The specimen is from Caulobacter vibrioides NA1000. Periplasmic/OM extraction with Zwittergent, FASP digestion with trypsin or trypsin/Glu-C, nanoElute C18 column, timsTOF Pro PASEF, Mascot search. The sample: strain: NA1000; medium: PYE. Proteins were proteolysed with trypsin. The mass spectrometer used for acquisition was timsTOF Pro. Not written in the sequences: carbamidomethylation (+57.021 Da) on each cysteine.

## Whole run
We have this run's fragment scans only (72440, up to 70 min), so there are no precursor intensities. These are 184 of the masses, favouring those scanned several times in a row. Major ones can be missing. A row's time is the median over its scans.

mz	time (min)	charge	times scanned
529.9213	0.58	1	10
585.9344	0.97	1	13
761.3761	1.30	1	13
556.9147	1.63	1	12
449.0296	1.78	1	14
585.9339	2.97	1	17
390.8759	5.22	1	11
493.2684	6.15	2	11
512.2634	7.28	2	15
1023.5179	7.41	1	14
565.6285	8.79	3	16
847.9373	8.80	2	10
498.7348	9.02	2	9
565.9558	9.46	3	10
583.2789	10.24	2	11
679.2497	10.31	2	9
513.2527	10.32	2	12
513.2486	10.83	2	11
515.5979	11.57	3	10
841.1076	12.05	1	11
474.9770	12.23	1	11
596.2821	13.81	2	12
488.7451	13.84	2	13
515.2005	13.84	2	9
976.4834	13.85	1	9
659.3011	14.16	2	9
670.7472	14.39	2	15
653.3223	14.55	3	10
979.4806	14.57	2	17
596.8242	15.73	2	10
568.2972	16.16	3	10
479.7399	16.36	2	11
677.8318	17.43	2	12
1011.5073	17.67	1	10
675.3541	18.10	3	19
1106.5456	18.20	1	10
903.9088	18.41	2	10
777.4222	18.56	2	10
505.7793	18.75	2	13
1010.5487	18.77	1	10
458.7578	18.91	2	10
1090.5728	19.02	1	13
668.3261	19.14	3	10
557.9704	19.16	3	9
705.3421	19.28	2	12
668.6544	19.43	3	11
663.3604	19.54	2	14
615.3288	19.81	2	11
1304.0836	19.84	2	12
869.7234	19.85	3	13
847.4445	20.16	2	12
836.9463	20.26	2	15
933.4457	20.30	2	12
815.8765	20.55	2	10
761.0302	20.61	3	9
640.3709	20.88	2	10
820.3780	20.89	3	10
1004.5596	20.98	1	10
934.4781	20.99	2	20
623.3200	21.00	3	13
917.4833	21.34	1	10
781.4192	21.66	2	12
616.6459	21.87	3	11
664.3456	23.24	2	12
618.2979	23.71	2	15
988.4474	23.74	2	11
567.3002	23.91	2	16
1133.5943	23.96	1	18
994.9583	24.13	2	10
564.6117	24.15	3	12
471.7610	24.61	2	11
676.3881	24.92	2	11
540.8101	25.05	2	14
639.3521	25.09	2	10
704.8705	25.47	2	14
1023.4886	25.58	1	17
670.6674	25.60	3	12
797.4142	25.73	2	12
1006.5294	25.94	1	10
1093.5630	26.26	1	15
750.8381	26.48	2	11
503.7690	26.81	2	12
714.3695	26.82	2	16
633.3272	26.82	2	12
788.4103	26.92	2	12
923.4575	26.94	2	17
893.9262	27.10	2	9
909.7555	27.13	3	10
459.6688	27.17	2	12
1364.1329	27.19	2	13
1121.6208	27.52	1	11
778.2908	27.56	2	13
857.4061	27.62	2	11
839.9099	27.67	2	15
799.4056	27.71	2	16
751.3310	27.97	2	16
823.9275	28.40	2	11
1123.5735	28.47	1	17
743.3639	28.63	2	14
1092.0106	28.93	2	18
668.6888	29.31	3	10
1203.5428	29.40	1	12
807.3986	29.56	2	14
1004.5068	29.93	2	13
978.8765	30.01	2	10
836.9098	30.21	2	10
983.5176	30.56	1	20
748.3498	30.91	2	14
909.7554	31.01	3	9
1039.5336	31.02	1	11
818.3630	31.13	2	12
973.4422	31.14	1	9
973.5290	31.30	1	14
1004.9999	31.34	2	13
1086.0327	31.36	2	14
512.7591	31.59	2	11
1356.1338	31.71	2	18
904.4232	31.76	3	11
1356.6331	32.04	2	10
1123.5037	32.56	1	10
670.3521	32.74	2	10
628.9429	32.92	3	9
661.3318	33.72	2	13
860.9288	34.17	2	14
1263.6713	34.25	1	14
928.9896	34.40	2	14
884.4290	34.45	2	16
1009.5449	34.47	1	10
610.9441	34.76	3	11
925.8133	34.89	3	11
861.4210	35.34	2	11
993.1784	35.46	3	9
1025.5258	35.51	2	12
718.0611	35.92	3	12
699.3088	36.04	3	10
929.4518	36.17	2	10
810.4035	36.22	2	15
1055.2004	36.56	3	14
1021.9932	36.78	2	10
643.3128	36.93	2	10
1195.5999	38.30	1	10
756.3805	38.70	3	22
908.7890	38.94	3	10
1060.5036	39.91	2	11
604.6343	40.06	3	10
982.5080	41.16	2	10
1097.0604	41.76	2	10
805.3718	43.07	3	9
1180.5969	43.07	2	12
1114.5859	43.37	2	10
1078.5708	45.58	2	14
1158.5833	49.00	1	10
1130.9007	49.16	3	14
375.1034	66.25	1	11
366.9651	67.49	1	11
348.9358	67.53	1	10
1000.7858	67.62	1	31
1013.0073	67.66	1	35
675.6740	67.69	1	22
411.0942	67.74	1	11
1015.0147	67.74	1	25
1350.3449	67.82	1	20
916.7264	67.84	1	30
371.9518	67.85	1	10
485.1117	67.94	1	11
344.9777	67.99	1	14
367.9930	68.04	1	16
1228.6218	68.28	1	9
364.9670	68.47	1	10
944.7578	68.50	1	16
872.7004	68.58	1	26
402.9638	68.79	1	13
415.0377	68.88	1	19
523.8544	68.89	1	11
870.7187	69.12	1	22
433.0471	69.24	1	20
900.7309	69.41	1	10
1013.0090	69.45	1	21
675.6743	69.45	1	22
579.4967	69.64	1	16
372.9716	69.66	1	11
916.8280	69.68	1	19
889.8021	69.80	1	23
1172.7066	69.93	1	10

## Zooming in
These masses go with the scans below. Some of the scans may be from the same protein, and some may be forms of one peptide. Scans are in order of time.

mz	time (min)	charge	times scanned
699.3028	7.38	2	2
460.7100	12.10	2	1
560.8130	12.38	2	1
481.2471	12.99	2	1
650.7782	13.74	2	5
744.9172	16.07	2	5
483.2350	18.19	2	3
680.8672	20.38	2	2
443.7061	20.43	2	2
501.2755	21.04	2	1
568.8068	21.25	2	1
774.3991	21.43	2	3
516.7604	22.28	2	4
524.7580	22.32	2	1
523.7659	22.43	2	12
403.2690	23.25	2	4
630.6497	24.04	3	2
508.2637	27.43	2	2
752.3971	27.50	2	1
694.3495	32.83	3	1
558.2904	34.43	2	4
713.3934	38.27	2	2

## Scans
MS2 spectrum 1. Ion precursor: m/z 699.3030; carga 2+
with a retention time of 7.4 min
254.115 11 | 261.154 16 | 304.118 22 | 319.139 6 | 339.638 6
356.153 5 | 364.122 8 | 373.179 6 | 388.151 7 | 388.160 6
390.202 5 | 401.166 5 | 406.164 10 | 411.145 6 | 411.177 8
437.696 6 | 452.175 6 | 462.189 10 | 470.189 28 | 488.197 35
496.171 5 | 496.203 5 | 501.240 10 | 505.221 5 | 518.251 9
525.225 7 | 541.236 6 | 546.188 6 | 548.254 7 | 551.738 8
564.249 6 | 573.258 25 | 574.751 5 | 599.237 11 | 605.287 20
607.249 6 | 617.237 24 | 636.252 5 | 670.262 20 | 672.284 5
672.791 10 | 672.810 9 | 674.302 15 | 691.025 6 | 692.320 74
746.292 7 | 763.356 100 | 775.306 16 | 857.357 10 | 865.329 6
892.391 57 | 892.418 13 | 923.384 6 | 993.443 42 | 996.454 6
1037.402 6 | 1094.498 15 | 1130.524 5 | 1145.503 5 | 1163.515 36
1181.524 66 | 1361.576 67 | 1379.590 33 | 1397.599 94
Ions assigned: y2 (261.15); y3 (390.20); y4 (518.25); y5 (605.29); y6 (692.32); y7 (763.36); y8 (892.39); y9 (993.44); y10 (1094.50); y11 (1181.52); b3 (304.12); y3-NH3 (373.18); y4-NH3 (501.24); y6-H2O (674.30); y8-H2O 2+ (437.70); y11-H2O (1163.52); b5-H2O (488.20); b6-H2O (617.24); b8-H2O (775.31); precursor (1397.60)
Interpretation: SESTTEASSQENK
Probability: 99%
Protein: Flagellar M-ring protein (fliF, Q04954)

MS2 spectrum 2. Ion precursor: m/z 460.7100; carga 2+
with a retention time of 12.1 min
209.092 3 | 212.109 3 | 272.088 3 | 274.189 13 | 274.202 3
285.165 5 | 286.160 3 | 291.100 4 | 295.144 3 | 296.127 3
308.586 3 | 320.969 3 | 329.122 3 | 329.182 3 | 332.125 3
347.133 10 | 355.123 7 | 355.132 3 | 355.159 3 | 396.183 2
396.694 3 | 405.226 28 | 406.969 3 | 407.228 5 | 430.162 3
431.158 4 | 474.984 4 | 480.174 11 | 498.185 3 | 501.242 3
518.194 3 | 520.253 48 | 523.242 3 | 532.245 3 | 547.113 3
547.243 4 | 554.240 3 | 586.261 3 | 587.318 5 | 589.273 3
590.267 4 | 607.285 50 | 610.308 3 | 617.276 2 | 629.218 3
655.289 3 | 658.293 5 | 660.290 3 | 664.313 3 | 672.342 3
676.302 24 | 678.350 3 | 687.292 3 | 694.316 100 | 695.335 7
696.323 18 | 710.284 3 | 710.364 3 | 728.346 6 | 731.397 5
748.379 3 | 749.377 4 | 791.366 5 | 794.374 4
Ions assigned: y2 (274.19); y3 (405.23); y4 (520.25); y5 (607.29); y6 (694.32); y7 (791.37); y7 2+ (396.18); y5-H2O (589.27); y5-H2O 2+ (295.14); y6-H2O (676.30); b2-H2O (209.09); b5-H2O (498.19); b6-H2O (629.22)
Interpretation: EPSSDMVR
Probability: 99%
Protein: Flagellar M-ring protein (fliF, Q04954)

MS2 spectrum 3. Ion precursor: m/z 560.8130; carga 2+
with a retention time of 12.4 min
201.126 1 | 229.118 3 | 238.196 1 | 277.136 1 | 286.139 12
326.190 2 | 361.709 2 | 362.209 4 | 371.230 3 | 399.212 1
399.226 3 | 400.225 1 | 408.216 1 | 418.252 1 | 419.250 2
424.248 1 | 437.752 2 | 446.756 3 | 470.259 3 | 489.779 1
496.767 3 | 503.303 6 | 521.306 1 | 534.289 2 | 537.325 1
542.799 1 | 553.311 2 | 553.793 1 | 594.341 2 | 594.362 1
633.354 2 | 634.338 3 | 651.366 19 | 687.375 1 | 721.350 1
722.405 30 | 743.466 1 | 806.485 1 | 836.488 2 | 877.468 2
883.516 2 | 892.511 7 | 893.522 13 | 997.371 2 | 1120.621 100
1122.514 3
Ions assigned: y4 (537.33); y5 (594.34); y6 (651.37); y6 2+ (326.19); y7 (722.41); y7 2+ (361.71); y8 2+ (418.25); y9 (892.51); y9 2+ (446.76); y10 2+ (503.30); b2 (229.12); b3 (286.14); b4 (399.23); b5 (470.26); b8 (721.35); b9 (877.47); y6-NH3 (634.34); a2 (201.13); a4 (371.23); precursor (1120.62)
Interpretation: DLGIAGGHRPK
Probability: 99%
Protein: O-antigen polymerase (CCNA_00470, A0A0H3C4R6)

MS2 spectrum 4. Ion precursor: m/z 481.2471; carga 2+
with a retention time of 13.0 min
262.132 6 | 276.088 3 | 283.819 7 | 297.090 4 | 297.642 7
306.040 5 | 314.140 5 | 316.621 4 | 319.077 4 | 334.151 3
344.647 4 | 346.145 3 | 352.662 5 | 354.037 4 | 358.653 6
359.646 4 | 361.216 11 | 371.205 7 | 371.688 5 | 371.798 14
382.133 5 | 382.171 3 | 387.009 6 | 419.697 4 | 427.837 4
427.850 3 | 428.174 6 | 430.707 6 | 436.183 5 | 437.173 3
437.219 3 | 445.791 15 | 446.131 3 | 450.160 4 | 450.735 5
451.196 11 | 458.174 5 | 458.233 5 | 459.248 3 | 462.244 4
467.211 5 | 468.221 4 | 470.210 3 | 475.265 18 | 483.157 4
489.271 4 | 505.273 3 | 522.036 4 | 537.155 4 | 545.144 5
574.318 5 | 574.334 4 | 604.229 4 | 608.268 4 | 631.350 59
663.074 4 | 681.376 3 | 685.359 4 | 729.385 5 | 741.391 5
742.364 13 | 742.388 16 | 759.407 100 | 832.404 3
Ions assigned: y3 (361.22); y4 (475.27); y5 (574.33); y6 (631.35); y7 (759.41); y4-NH3 (458.23); y7-H2O (741.39); y7-NH3 (742.39); y7-H2O 2+ (371.21); y8-NH3 2+ (437.22); b5-NH3 (470.21)
Interpretation: AMQGVNSVR
Probability: 99%
Protein: Flagellar M-ring protein (fliF, Q04954)

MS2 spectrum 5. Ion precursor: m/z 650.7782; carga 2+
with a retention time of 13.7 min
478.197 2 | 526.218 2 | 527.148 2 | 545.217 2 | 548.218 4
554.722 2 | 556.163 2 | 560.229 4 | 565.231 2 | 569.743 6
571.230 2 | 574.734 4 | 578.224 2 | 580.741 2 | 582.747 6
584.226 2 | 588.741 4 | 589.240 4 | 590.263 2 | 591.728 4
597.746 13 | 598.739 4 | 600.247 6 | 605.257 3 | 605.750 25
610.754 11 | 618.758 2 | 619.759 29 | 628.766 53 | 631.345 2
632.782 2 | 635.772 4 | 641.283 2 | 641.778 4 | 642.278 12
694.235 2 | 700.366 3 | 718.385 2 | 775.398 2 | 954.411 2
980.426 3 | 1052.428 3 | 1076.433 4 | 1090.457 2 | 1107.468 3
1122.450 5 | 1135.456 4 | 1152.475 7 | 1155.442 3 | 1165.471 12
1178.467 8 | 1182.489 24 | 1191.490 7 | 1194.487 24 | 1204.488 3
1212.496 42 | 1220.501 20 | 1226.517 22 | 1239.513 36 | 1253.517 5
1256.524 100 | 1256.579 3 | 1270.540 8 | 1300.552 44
Ions assigned: no ion series assigned
Interpretation: unidentified

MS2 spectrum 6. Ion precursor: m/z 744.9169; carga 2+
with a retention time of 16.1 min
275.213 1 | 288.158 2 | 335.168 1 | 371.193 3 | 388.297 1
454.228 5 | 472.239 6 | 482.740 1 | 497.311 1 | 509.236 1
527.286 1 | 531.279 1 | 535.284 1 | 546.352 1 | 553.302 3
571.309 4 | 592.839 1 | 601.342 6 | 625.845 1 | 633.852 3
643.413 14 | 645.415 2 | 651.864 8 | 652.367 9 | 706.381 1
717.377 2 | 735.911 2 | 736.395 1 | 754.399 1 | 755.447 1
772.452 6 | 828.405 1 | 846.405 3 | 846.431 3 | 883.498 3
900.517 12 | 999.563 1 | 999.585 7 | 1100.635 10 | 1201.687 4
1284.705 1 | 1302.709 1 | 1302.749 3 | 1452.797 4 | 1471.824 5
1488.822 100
Ions assigned: y2 (275.21); y3 (388.30); y5 (546.35); y6 (643.41); y7 (772.45); y8 (900.52); y9 (999.59); y10 (1100.64); y11 (1201.69); y11 2+ (601.34); y12 (1302.71); y12 2+ (651.86); b3 (288.16); b7 (717.38); b8 (846.43); y8-NH3 (883.50); y11-NH3 2+ (592.84); y12-H2O (1284.71); b4-H2O (371.19); b5-H2O (472.24); b6-H2O (571.31); b8-H2O (828.41); precursor-H2O 2+ (735.91); precursor-NH3 2+ (736.40); precursor (1488.82); internal-VQEP (454.23); internal-PGTIK (497.31); y12 2+ isotope (652.37)
Interpretation: SVTTTVQEPGTIKK
Probability: 99%
Protein: Flagellar M-ring protein (fliF, Q04954)

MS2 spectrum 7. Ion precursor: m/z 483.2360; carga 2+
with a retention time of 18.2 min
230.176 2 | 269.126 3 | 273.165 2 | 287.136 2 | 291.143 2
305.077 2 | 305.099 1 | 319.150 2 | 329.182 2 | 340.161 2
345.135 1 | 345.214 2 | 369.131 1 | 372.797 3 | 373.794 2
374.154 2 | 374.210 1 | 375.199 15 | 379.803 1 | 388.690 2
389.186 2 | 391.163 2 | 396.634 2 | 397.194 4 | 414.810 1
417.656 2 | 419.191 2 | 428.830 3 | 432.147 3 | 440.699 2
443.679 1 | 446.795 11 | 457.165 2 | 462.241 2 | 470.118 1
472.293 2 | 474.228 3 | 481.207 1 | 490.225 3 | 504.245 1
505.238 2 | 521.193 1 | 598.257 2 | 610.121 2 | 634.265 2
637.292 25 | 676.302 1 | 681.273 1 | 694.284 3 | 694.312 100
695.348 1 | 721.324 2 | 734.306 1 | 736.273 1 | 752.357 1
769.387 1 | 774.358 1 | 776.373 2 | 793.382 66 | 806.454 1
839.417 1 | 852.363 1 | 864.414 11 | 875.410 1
Ions assigned: y3 (375.20); y4 (490.23); y5 (637.29); y5 2+ (319.15); y6 (694.31); y7 (793.38); y7 2+ (397.19); y8 (864.41); b4 (329.18); y2-NH3 (287.14); y6-H2O (676.30); precursor-H2O 2+ (474.23); internal-GFDA (391.16); internal-VGFD (419.19)
Interpretation: TAVGFDAER
Probability: 99%
Protein: Flagellar M-ring protein (fliF, Q04954)

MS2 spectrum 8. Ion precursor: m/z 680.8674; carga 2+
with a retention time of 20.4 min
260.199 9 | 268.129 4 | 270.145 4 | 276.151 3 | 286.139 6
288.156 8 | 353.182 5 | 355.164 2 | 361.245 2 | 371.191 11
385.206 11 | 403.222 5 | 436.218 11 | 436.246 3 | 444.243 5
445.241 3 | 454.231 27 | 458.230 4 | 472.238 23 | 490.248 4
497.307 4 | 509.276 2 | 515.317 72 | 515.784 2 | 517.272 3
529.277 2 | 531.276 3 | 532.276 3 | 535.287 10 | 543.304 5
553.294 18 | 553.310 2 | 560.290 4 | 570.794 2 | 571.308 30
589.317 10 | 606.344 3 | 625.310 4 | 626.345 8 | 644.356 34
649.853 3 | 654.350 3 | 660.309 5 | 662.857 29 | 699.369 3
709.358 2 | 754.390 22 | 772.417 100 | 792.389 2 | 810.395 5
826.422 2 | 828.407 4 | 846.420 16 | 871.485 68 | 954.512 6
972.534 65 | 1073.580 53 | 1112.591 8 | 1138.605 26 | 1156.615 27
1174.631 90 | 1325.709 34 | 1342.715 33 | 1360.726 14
Relative to scan 6, this peptide measures about 128.10 Da lighter. The peaks in common include scan 6's b3 and b8. Moved by the same mass: that scan's y3 to 260.20 (y2 here), y6 to 515.32 (y5 here), y7 to 644.36 (y6 here), y8 to 772.42 (y7 here), y9 to 871.49 (y8 here).
Ions assigned: y2 (260.20); y3 (361.25); y5 (515.32); y6 (644.36); y7 (772.42); y8 (871.49); y8 2+ (436.25); y9 (972.53); y10 (1073.58); y11 (1174.63); b3 (288.16); b5 (490.25); b6 (589.32); b8 (846.42); y5-H2O (497.31); y6-H2O (626.35); y9-H2O (954.51); y11-H2O (1156.62); b3-H2O (270.15); b4-H2O (371.19); b5-H2O (472.24); b6-H2O (571.31); b7-H2O (699.37); b8-H2O (828.41); precursor (1360.73); internal-VQEP (454.23)
Interpretation: SVTTTVQEPGTIK
Probability: 99%
Protein: Flagellar M-ring protein (fliF, Q04954)

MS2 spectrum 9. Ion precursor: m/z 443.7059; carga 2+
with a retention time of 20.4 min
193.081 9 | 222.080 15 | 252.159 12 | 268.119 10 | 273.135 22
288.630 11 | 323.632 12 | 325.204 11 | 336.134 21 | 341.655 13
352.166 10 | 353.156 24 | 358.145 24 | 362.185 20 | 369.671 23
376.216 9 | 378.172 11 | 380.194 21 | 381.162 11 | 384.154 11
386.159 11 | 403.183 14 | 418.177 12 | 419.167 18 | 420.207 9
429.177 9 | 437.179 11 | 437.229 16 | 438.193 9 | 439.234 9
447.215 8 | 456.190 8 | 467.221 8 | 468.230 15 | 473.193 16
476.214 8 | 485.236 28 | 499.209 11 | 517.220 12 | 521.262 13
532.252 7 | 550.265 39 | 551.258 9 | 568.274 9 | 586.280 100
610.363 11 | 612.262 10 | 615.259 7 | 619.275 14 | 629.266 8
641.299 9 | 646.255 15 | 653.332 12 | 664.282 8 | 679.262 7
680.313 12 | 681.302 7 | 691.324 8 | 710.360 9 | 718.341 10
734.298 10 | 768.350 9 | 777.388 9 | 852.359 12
Ions assigned: y3 (336.13); y4 (473.19); y5 (586.28); b5 (680.31); y5-H2O (568.27); a2 (273.14)
Interpretation: NWLHEST
Probability: 95%
Protein: Flagellar M-ring protein (fliF, Q04954)

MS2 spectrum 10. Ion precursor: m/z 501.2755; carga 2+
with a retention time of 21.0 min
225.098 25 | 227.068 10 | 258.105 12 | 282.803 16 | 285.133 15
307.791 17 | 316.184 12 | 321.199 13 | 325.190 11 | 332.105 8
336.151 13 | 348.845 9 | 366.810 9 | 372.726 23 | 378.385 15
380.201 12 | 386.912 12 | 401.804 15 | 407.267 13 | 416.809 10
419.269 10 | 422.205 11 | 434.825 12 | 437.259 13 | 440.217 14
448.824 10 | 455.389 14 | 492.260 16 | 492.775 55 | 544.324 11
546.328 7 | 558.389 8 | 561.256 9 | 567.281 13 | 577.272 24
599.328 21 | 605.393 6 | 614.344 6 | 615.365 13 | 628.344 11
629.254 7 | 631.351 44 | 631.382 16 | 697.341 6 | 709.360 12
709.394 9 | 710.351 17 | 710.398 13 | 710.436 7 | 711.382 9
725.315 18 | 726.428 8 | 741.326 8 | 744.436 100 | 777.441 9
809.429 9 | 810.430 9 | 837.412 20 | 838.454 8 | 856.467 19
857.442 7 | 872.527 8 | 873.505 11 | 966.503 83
Ions assigned: y3 (407.27); y4 (544.32); y5 (631.35); y5 2+ (316.18); y6 (744.44); y6 2+ (372.73); b2 (258.11); y6-H2O (726.43); b4-H2O (440.22); b5-H2O (577.27); b6-NH3 (725.32); b7-H2O (837.41); precursor-H2O 2+ (492.26)
Interpretation: EQISHFLK
Probability: 90%
Protein: O-antigen polymerase (CCNA_00470, A0A0H3C4R6)

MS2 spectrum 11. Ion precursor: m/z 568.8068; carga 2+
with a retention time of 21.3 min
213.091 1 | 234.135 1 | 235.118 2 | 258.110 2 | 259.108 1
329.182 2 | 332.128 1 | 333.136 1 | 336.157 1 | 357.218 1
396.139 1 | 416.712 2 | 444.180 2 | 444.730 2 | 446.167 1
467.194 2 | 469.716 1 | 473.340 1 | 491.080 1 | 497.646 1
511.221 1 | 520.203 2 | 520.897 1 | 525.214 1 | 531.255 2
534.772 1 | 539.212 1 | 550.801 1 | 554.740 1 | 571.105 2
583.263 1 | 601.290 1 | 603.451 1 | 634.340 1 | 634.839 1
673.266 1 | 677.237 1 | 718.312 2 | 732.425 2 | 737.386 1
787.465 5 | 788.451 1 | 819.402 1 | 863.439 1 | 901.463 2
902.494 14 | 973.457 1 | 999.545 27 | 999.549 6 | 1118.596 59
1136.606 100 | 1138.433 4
Ions assigned: y7 (787.47); y8 (902.49); y9 (999.55); b2 (235.12); b7-H2O (718.31); precursor (1136.61)
Interpretation: HPDESVAILR
Probability: 90%
Protein: Flagellar M-ring protein (fliF, Q04954)

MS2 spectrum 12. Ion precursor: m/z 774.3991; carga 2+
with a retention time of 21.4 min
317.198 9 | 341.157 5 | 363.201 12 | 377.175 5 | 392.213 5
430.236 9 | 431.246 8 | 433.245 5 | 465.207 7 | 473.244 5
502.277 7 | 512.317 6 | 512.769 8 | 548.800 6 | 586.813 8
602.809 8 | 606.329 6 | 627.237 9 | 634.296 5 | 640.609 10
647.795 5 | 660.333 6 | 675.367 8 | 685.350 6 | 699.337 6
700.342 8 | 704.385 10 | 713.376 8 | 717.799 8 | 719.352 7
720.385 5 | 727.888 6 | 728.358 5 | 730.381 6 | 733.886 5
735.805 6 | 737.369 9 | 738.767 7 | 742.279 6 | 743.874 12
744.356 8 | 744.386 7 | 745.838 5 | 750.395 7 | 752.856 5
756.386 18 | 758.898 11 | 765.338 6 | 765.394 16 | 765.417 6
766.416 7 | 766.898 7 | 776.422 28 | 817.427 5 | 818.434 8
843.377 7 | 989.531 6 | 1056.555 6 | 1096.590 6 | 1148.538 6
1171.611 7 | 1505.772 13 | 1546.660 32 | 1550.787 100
Ions assigned: no ion series assigned
Interpretation: not identified

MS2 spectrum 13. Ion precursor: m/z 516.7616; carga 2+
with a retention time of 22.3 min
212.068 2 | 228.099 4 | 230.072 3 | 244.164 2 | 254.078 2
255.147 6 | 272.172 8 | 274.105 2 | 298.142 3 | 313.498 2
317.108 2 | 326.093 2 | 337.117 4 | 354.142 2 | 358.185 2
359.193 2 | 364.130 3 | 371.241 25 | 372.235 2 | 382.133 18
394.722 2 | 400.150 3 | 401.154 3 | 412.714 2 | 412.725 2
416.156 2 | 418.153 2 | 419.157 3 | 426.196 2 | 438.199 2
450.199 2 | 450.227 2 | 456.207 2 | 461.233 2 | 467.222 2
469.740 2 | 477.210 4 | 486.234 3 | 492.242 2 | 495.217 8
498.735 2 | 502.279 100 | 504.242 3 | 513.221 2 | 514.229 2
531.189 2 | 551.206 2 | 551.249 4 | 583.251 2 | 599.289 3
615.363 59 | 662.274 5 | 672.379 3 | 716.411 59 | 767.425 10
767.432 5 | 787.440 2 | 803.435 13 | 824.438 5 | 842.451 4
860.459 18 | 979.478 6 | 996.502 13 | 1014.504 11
Ions assigned: y2 (272.17); y3 (371.24); y4 (502.28); y5 (615.36); y6 (716.41); y7 (803.44); y8 (860.46); b4 (317.11); b5 (418.15); b7 (662.27); y2-NH3 (255.15); y8-H2O (842.45); b3-H2O (212.07); b5-H2O (400.15); b6-H2O (513.22); internal-GSTI (359.19)
Interpretation: GDGSTIMVPR
Probability: 99%
Protein: Flagellar M-ring protein (fliF, Q04954)

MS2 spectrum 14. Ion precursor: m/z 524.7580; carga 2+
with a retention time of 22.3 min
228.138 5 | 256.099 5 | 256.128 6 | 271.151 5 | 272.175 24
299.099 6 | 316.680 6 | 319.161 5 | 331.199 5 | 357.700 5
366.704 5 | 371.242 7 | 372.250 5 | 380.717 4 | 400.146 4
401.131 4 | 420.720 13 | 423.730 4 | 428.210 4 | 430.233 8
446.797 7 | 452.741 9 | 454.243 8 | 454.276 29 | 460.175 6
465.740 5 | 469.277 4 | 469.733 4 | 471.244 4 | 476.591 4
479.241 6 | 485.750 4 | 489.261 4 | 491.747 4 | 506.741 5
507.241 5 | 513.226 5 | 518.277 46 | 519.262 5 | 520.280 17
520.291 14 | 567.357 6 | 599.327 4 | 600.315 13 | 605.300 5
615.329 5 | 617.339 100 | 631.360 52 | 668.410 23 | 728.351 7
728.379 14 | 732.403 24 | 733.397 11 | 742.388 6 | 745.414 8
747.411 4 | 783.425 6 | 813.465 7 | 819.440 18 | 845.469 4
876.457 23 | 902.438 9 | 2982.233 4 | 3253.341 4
Compared with scan 13, the neutral mass is about 15.99 Da heavier. Recurring here: that scan's y2 and y3. Shifted by that mass: scan 13's y4 to 518.28, y5 to 631.36, y6 to 732.40, y7 to 819.44, y8 to 876.46.
Ions assigned: y2 (272.18); y3 (371.24); y4 (518.28); y5 (631.36); y6 (732.40); y6 2+ (366.70); y7 (819.44); y8 (876.46); y4-CH4SO (454.28); y6-CH4SO (668.41); y6-H2O 2+ (357.70); b4-H2O (299.10); b5-H2O (400.15); b6-H2O (513.23)
Interpretation: GDGSTIM[Oxidation]VPR
Probability: 99%
Protein: Flagellar M-ring protein (fliF, Q04954)

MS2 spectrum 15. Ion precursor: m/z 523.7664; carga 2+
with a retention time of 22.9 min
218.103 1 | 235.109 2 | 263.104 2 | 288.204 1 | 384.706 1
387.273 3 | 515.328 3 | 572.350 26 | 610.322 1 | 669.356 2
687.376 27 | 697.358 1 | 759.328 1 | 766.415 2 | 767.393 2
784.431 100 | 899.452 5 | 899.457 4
Ions assigned: y2 (288.20); y3 (387.27); y4 (515.33); y5 (572.35); y6 (687.38); y7 (784.43); y8 (899.46); b2 (263.10); b7 (759.33); y7-H2O (766.42); y7-NH3 (767.39); a2 (235.11); internal-PDGQVI (610.32)
Interpretation: FDPDGQVIR
Probability: 99%
Protein: Flagellar M-ring protein (fliF, Q04954)

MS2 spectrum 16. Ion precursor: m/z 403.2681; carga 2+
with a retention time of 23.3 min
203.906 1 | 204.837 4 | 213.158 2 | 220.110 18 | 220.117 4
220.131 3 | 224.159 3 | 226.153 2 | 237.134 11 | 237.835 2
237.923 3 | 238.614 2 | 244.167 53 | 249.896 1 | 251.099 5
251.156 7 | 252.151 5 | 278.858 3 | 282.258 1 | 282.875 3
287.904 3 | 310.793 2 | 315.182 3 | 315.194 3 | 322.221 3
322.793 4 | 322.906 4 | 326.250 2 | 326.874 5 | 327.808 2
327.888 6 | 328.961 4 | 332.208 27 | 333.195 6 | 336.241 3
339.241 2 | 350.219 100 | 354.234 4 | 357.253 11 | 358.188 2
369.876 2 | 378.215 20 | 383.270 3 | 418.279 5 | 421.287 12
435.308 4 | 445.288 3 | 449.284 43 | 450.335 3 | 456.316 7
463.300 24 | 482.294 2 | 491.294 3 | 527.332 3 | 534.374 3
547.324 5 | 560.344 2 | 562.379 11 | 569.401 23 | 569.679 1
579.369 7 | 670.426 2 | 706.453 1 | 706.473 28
Ions assigned: y2 (244.17); y3 (357.25); y4 (456.32); y5 (569.40); y6 (706.45); b2 (237.13); b3 (350.22); b4 (449.28); b5 (562.38); y2-H2O (226.15); y3-H2O (339.24); b3-H2O (332.21); a3 (322.22); a5 (534.37); internal-LV (213.16); internal-HLVL (463.30)
Interpretation: VHLVLPK
Probability: 95%
Protein: Flagellar M-ring protein (fliF, Q04954)

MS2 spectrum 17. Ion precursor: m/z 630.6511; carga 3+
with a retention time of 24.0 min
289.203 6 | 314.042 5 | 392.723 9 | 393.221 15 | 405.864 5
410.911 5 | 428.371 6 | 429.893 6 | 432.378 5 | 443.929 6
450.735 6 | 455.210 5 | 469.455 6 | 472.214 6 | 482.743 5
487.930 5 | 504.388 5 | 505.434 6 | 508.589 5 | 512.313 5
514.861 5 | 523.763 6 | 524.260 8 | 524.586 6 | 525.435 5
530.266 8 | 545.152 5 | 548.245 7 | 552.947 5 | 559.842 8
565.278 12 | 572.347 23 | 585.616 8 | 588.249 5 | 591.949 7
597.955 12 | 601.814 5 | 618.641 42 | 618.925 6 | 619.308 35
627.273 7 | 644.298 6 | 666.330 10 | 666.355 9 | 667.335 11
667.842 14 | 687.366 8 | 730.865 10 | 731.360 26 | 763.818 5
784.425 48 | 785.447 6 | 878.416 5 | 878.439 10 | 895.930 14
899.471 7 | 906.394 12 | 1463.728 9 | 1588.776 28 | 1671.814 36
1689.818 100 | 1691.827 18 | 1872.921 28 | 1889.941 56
Against scan 15, this peptide measures about 843.41 Da heavier. Shared peaks include scan 15's y5, y6, y7 and y8.
Ions assigned: y5 (572.35); y6 (687.37); y7 (784.43); y7 2+ (392.72); y8 (899.47); y9 2+ (523.76); y10 2+ (601.81); y11 2+ (666.33); y12 2+ (730.87); y13 (1588.78); y14 (1689.82); y15 2+ (895.93); y14-H2O (1671.81); internal-ERFD (548.25)
Interpretation: VTTQEERFDPDGQVIR
Probability: 99%
Protein: Flagellar M-ring protein (fliF, Q04954)

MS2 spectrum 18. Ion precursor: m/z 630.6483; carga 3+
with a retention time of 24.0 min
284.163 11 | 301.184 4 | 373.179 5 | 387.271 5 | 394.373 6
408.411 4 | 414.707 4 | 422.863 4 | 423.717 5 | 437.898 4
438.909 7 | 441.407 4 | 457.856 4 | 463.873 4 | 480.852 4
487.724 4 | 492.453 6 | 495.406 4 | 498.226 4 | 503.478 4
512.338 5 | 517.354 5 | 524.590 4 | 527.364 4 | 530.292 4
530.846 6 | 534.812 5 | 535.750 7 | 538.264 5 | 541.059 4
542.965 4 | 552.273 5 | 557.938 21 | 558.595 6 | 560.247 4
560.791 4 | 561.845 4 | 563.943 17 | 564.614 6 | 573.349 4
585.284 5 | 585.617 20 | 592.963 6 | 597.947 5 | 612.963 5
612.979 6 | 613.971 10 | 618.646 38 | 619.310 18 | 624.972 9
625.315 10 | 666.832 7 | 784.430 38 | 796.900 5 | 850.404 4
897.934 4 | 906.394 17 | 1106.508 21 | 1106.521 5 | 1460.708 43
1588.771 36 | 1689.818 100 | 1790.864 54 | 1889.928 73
Same precursor as scan 17 and at about the same time. Shared peaks include that scan's y7, y13 and y14.
Ions assigned: y3 (387.27); y7 (784.43); y12 (1460.71); y13 (1588.77); y14 (1689.82); y14 3+ (563.94); y15 (1790.86); b9 (1106.51); b3-H2O (284.16); precursor-NH3 3+ (624.97); precursor (1889.93)
Interpretation: VTTQEERFDPDGQVIR
Probability: 90%
Protein: Flagellar M-ring protein (fliF, Q04954)

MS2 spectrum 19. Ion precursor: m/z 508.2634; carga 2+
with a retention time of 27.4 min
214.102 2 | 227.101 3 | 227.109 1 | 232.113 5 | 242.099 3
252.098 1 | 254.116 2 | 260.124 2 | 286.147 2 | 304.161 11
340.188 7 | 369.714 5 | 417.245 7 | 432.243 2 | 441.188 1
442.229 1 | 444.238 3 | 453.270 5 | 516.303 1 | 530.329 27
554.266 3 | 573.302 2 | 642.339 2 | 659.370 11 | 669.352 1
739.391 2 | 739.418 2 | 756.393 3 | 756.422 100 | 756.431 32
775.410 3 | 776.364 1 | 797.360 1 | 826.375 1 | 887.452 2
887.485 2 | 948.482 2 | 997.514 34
Ions assigned: y2 (304.16); y3 (417.25); y4 (530.33); y5 (659.37); y6 (756.42); y7 2+ (444.24); y2-H2O (286.15); y5-NH3 (642.34); y6-NH3 (739.39); y6-H2O 2+ (369.71); b2-H2O (242.10); a2 (232.11); internal-PE (227.10); internal-PEL (340.19); internal-PELI (453.27)
Interpretation: QMPELIER
Probability: 99%
Protein: DNA gyrase subunit B (gyrB, B8GXQ0)

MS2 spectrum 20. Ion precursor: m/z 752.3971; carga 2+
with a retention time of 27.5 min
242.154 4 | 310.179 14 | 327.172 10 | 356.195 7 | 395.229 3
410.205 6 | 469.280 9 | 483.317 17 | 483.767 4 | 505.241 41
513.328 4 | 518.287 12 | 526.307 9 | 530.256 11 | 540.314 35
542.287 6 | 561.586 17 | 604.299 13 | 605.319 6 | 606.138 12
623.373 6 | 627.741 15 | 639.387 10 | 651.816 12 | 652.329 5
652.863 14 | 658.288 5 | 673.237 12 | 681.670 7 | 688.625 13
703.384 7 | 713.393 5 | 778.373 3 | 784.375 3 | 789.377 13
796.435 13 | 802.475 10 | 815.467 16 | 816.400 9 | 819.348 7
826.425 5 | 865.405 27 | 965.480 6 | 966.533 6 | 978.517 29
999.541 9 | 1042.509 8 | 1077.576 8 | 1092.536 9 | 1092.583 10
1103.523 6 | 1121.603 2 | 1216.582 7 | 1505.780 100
Ions assigned: y4 (505.24); y7 (778.37); y8 (865.41); b5 (540.31); b6 (639.39); b10 (999.54); y12-NH3 2+ (651.82); b4-NH3 (410.21)
Interpretation: AIQNLVSSSVPNM[Oxidation]K
Probability: 90%
Protein: Flagellar M-ring protein (fliF, Q04954)

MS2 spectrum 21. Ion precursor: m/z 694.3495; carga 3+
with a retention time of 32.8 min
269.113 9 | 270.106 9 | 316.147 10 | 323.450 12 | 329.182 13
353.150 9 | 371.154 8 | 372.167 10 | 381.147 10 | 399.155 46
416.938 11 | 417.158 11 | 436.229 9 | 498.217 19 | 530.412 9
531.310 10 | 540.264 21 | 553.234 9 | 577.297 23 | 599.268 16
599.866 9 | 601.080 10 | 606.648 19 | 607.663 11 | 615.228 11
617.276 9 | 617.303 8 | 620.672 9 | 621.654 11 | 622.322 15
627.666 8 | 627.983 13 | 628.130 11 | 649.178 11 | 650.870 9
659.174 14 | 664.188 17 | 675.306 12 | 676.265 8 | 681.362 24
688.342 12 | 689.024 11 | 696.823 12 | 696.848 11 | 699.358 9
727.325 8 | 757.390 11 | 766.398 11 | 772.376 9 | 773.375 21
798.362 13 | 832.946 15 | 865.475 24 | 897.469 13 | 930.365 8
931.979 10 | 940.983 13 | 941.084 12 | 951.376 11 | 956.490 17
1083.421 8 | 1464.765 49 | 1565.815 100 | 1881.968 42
Ions assigned: y4 (540.26); y13 (1464.77); y14 (1565.82); y15 2+ (832.95); y16 2+ (897.47); y17 2+ (940.98); b4 (417.16); b6 (617.28); y17-H2O 2+ (931.98); b3-H2O (270.11); b4-H2O (399.16); b5-H2O (498.22); b6-H2O (599.27); b7-H2O (727.33); b8-H2O (798.36); precursor-H2O 3+ (688.34); internal-SEV (316.15); internal-VTQ (329.18)
Interpretation: EASEVTQALDQAGIKYETK
Probability: 90%
Protein: Flagellar M-ring protein (fliF, Q04954)

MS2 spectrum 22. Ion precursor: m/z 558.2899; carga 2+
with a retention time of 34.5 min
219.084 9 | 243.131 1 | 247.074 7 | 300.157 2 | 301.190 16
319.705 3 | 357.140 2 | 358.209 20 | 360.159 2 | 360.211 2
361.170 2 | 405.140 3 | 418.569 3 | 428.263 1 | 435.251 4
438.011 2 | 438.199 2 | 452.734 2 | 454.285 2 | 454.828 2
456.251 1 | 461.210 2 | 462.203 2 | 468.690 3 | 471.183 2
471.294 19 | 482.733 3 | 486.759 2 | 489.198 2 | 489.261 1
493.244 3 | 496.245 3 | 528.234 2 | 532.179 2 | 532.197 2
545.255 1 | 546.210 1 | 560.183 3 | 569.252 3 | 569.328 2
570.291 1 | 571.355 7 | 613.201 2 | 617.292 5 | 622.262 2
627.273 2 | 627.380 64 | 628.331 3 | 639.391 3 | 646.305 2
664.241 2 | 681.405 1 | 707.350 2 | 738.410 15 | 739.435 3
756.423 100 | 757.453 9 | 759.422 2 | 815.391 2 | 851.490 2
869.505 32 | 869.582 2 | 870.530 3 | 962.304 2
Ions assigned: y3 (301.19); y4 (358.21); y5 (471.29); y7 (627.38); y8 (756.42); y9 (869.51); y9 2+ (435.25); b2 (247.07); b3 (360.16); b4 (489.20); b8 (815.39); y8-H2O (738.41); y9-H2O (851.49); b4-H2O (471.18); b6-H2O (627.27); a2 (219.08); internal-IE (243.13)
Interpretation: DMIEGVLGPGK
Probability: 99%
Protein: Flagellar M-ring protein (fliF, Q04954)

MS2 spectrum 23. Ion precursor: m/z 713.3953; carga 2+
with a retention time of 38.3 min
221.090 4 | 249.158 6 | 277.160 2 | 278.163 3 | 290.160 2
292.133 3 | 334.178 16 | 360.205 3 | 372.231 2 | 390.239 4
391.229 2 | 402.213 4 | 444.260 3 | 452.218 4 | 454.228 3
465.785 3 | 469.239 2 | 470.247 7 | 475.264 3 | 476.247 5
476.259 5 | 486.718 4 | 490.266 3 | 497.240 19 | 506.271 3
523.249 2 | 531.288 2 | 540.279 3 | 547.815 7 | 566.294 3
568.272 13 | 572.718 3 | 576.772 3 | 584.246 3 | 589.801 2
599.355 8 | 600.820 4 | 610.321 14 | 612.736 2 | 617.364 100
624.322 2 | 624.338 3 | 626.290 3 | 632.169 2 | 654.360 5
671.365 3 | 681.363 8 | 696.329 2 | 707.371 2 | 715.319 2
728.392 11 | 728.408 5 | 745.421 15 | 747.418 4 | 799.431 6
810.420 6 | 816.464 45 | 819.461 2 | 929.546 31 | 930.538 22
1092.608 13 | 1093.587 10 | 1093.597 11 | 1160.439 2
Ions assigned: y5 (617.36); y6 (745.42); y7 (816.46); y8 (929.55); y9 (1092.61); b2 (221.09); b3 (334.18); b4 (497.24); b5 (610.32); b6 (681.36); y6-NH3 (728.39); y7-NH3 (799.43); internal-IYI (390.24); internal-YIAQ (476.25)
Interpretation: GYIYIAQPPLYK
Probability: 99%
Protein: DNA gyrase subunit B (gyrB, B8GXQ0)

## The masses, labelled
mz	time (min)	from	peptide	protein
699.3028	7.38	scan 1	SESTTEASSQENK	fliF
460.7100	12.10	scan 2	EPSSDMVR	fliF
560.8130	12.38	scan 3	DLGIAGGHRPK	O-antigen polymerase (A0A0H3C4R6)
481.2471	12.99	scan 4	AMQGVNSVR	fliF
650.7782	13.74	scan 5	unknown	-
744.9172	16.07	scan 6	SVTTTVQEPGTIKK	fliF
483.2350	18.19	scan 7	TAVGFDAER	fliF
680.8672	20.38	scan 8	SVTTTVQEPGTIK	fliF
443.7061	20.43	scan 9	NWLHEST	fliF
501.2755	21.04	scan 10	EQISHFLK	O-antigen polymerase (A0A0H3C4R6)
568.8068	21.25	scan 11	HPDESVAILR	fliF
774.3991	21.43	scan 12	unknown	-
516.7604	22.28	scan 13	GDGSTIMVPR	fliF
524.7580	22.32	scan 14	GDGSTIM[Oxidation]VPR	fliF
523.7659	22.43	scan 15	FDPDGQVIR	fliF
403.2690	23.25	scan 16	VHLVLPK	fliF
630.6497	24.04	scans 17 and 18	VTTQEERFDPDGQVIR	fliF
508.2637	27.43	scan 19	QMPELIER	gyrB
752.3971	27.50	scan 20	AIQNLVSSSVPNM[Oxidation]K	fliF
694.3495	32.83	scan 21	EASEVTQALDQAGIKYETK	fliF
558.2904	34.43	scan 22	DMIEGVLGPGK	fliF
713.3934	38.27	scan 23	GYIYIAQPPLYK	gyrB

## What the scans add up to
- Scans 1, 2, 4, 6, 7, 8, 9, 11, 13, 14, 15, 16, 17, 18, 20, 21 and 22: 15 peptides of Flagellar M-ring protein (fliF, Q04954). These scans cover residues 35-63, 120-135, 158-179, 223-233, 247-275, 318-331, 371-379 and 520-536 of its 536 residues.
- Scans 3 and 10: 2 peptides of O-antigen polymerase (CCNA_00470, A0A0H3C4R6). These scans cover residues 114-121 and 163-173 of its 447 residues.
- Scans 19 and 23: 2 peptides of DNA gyrase subunit B (gyrB, B8GXQ0). These scans cover residues 534-553 of its 805 residues.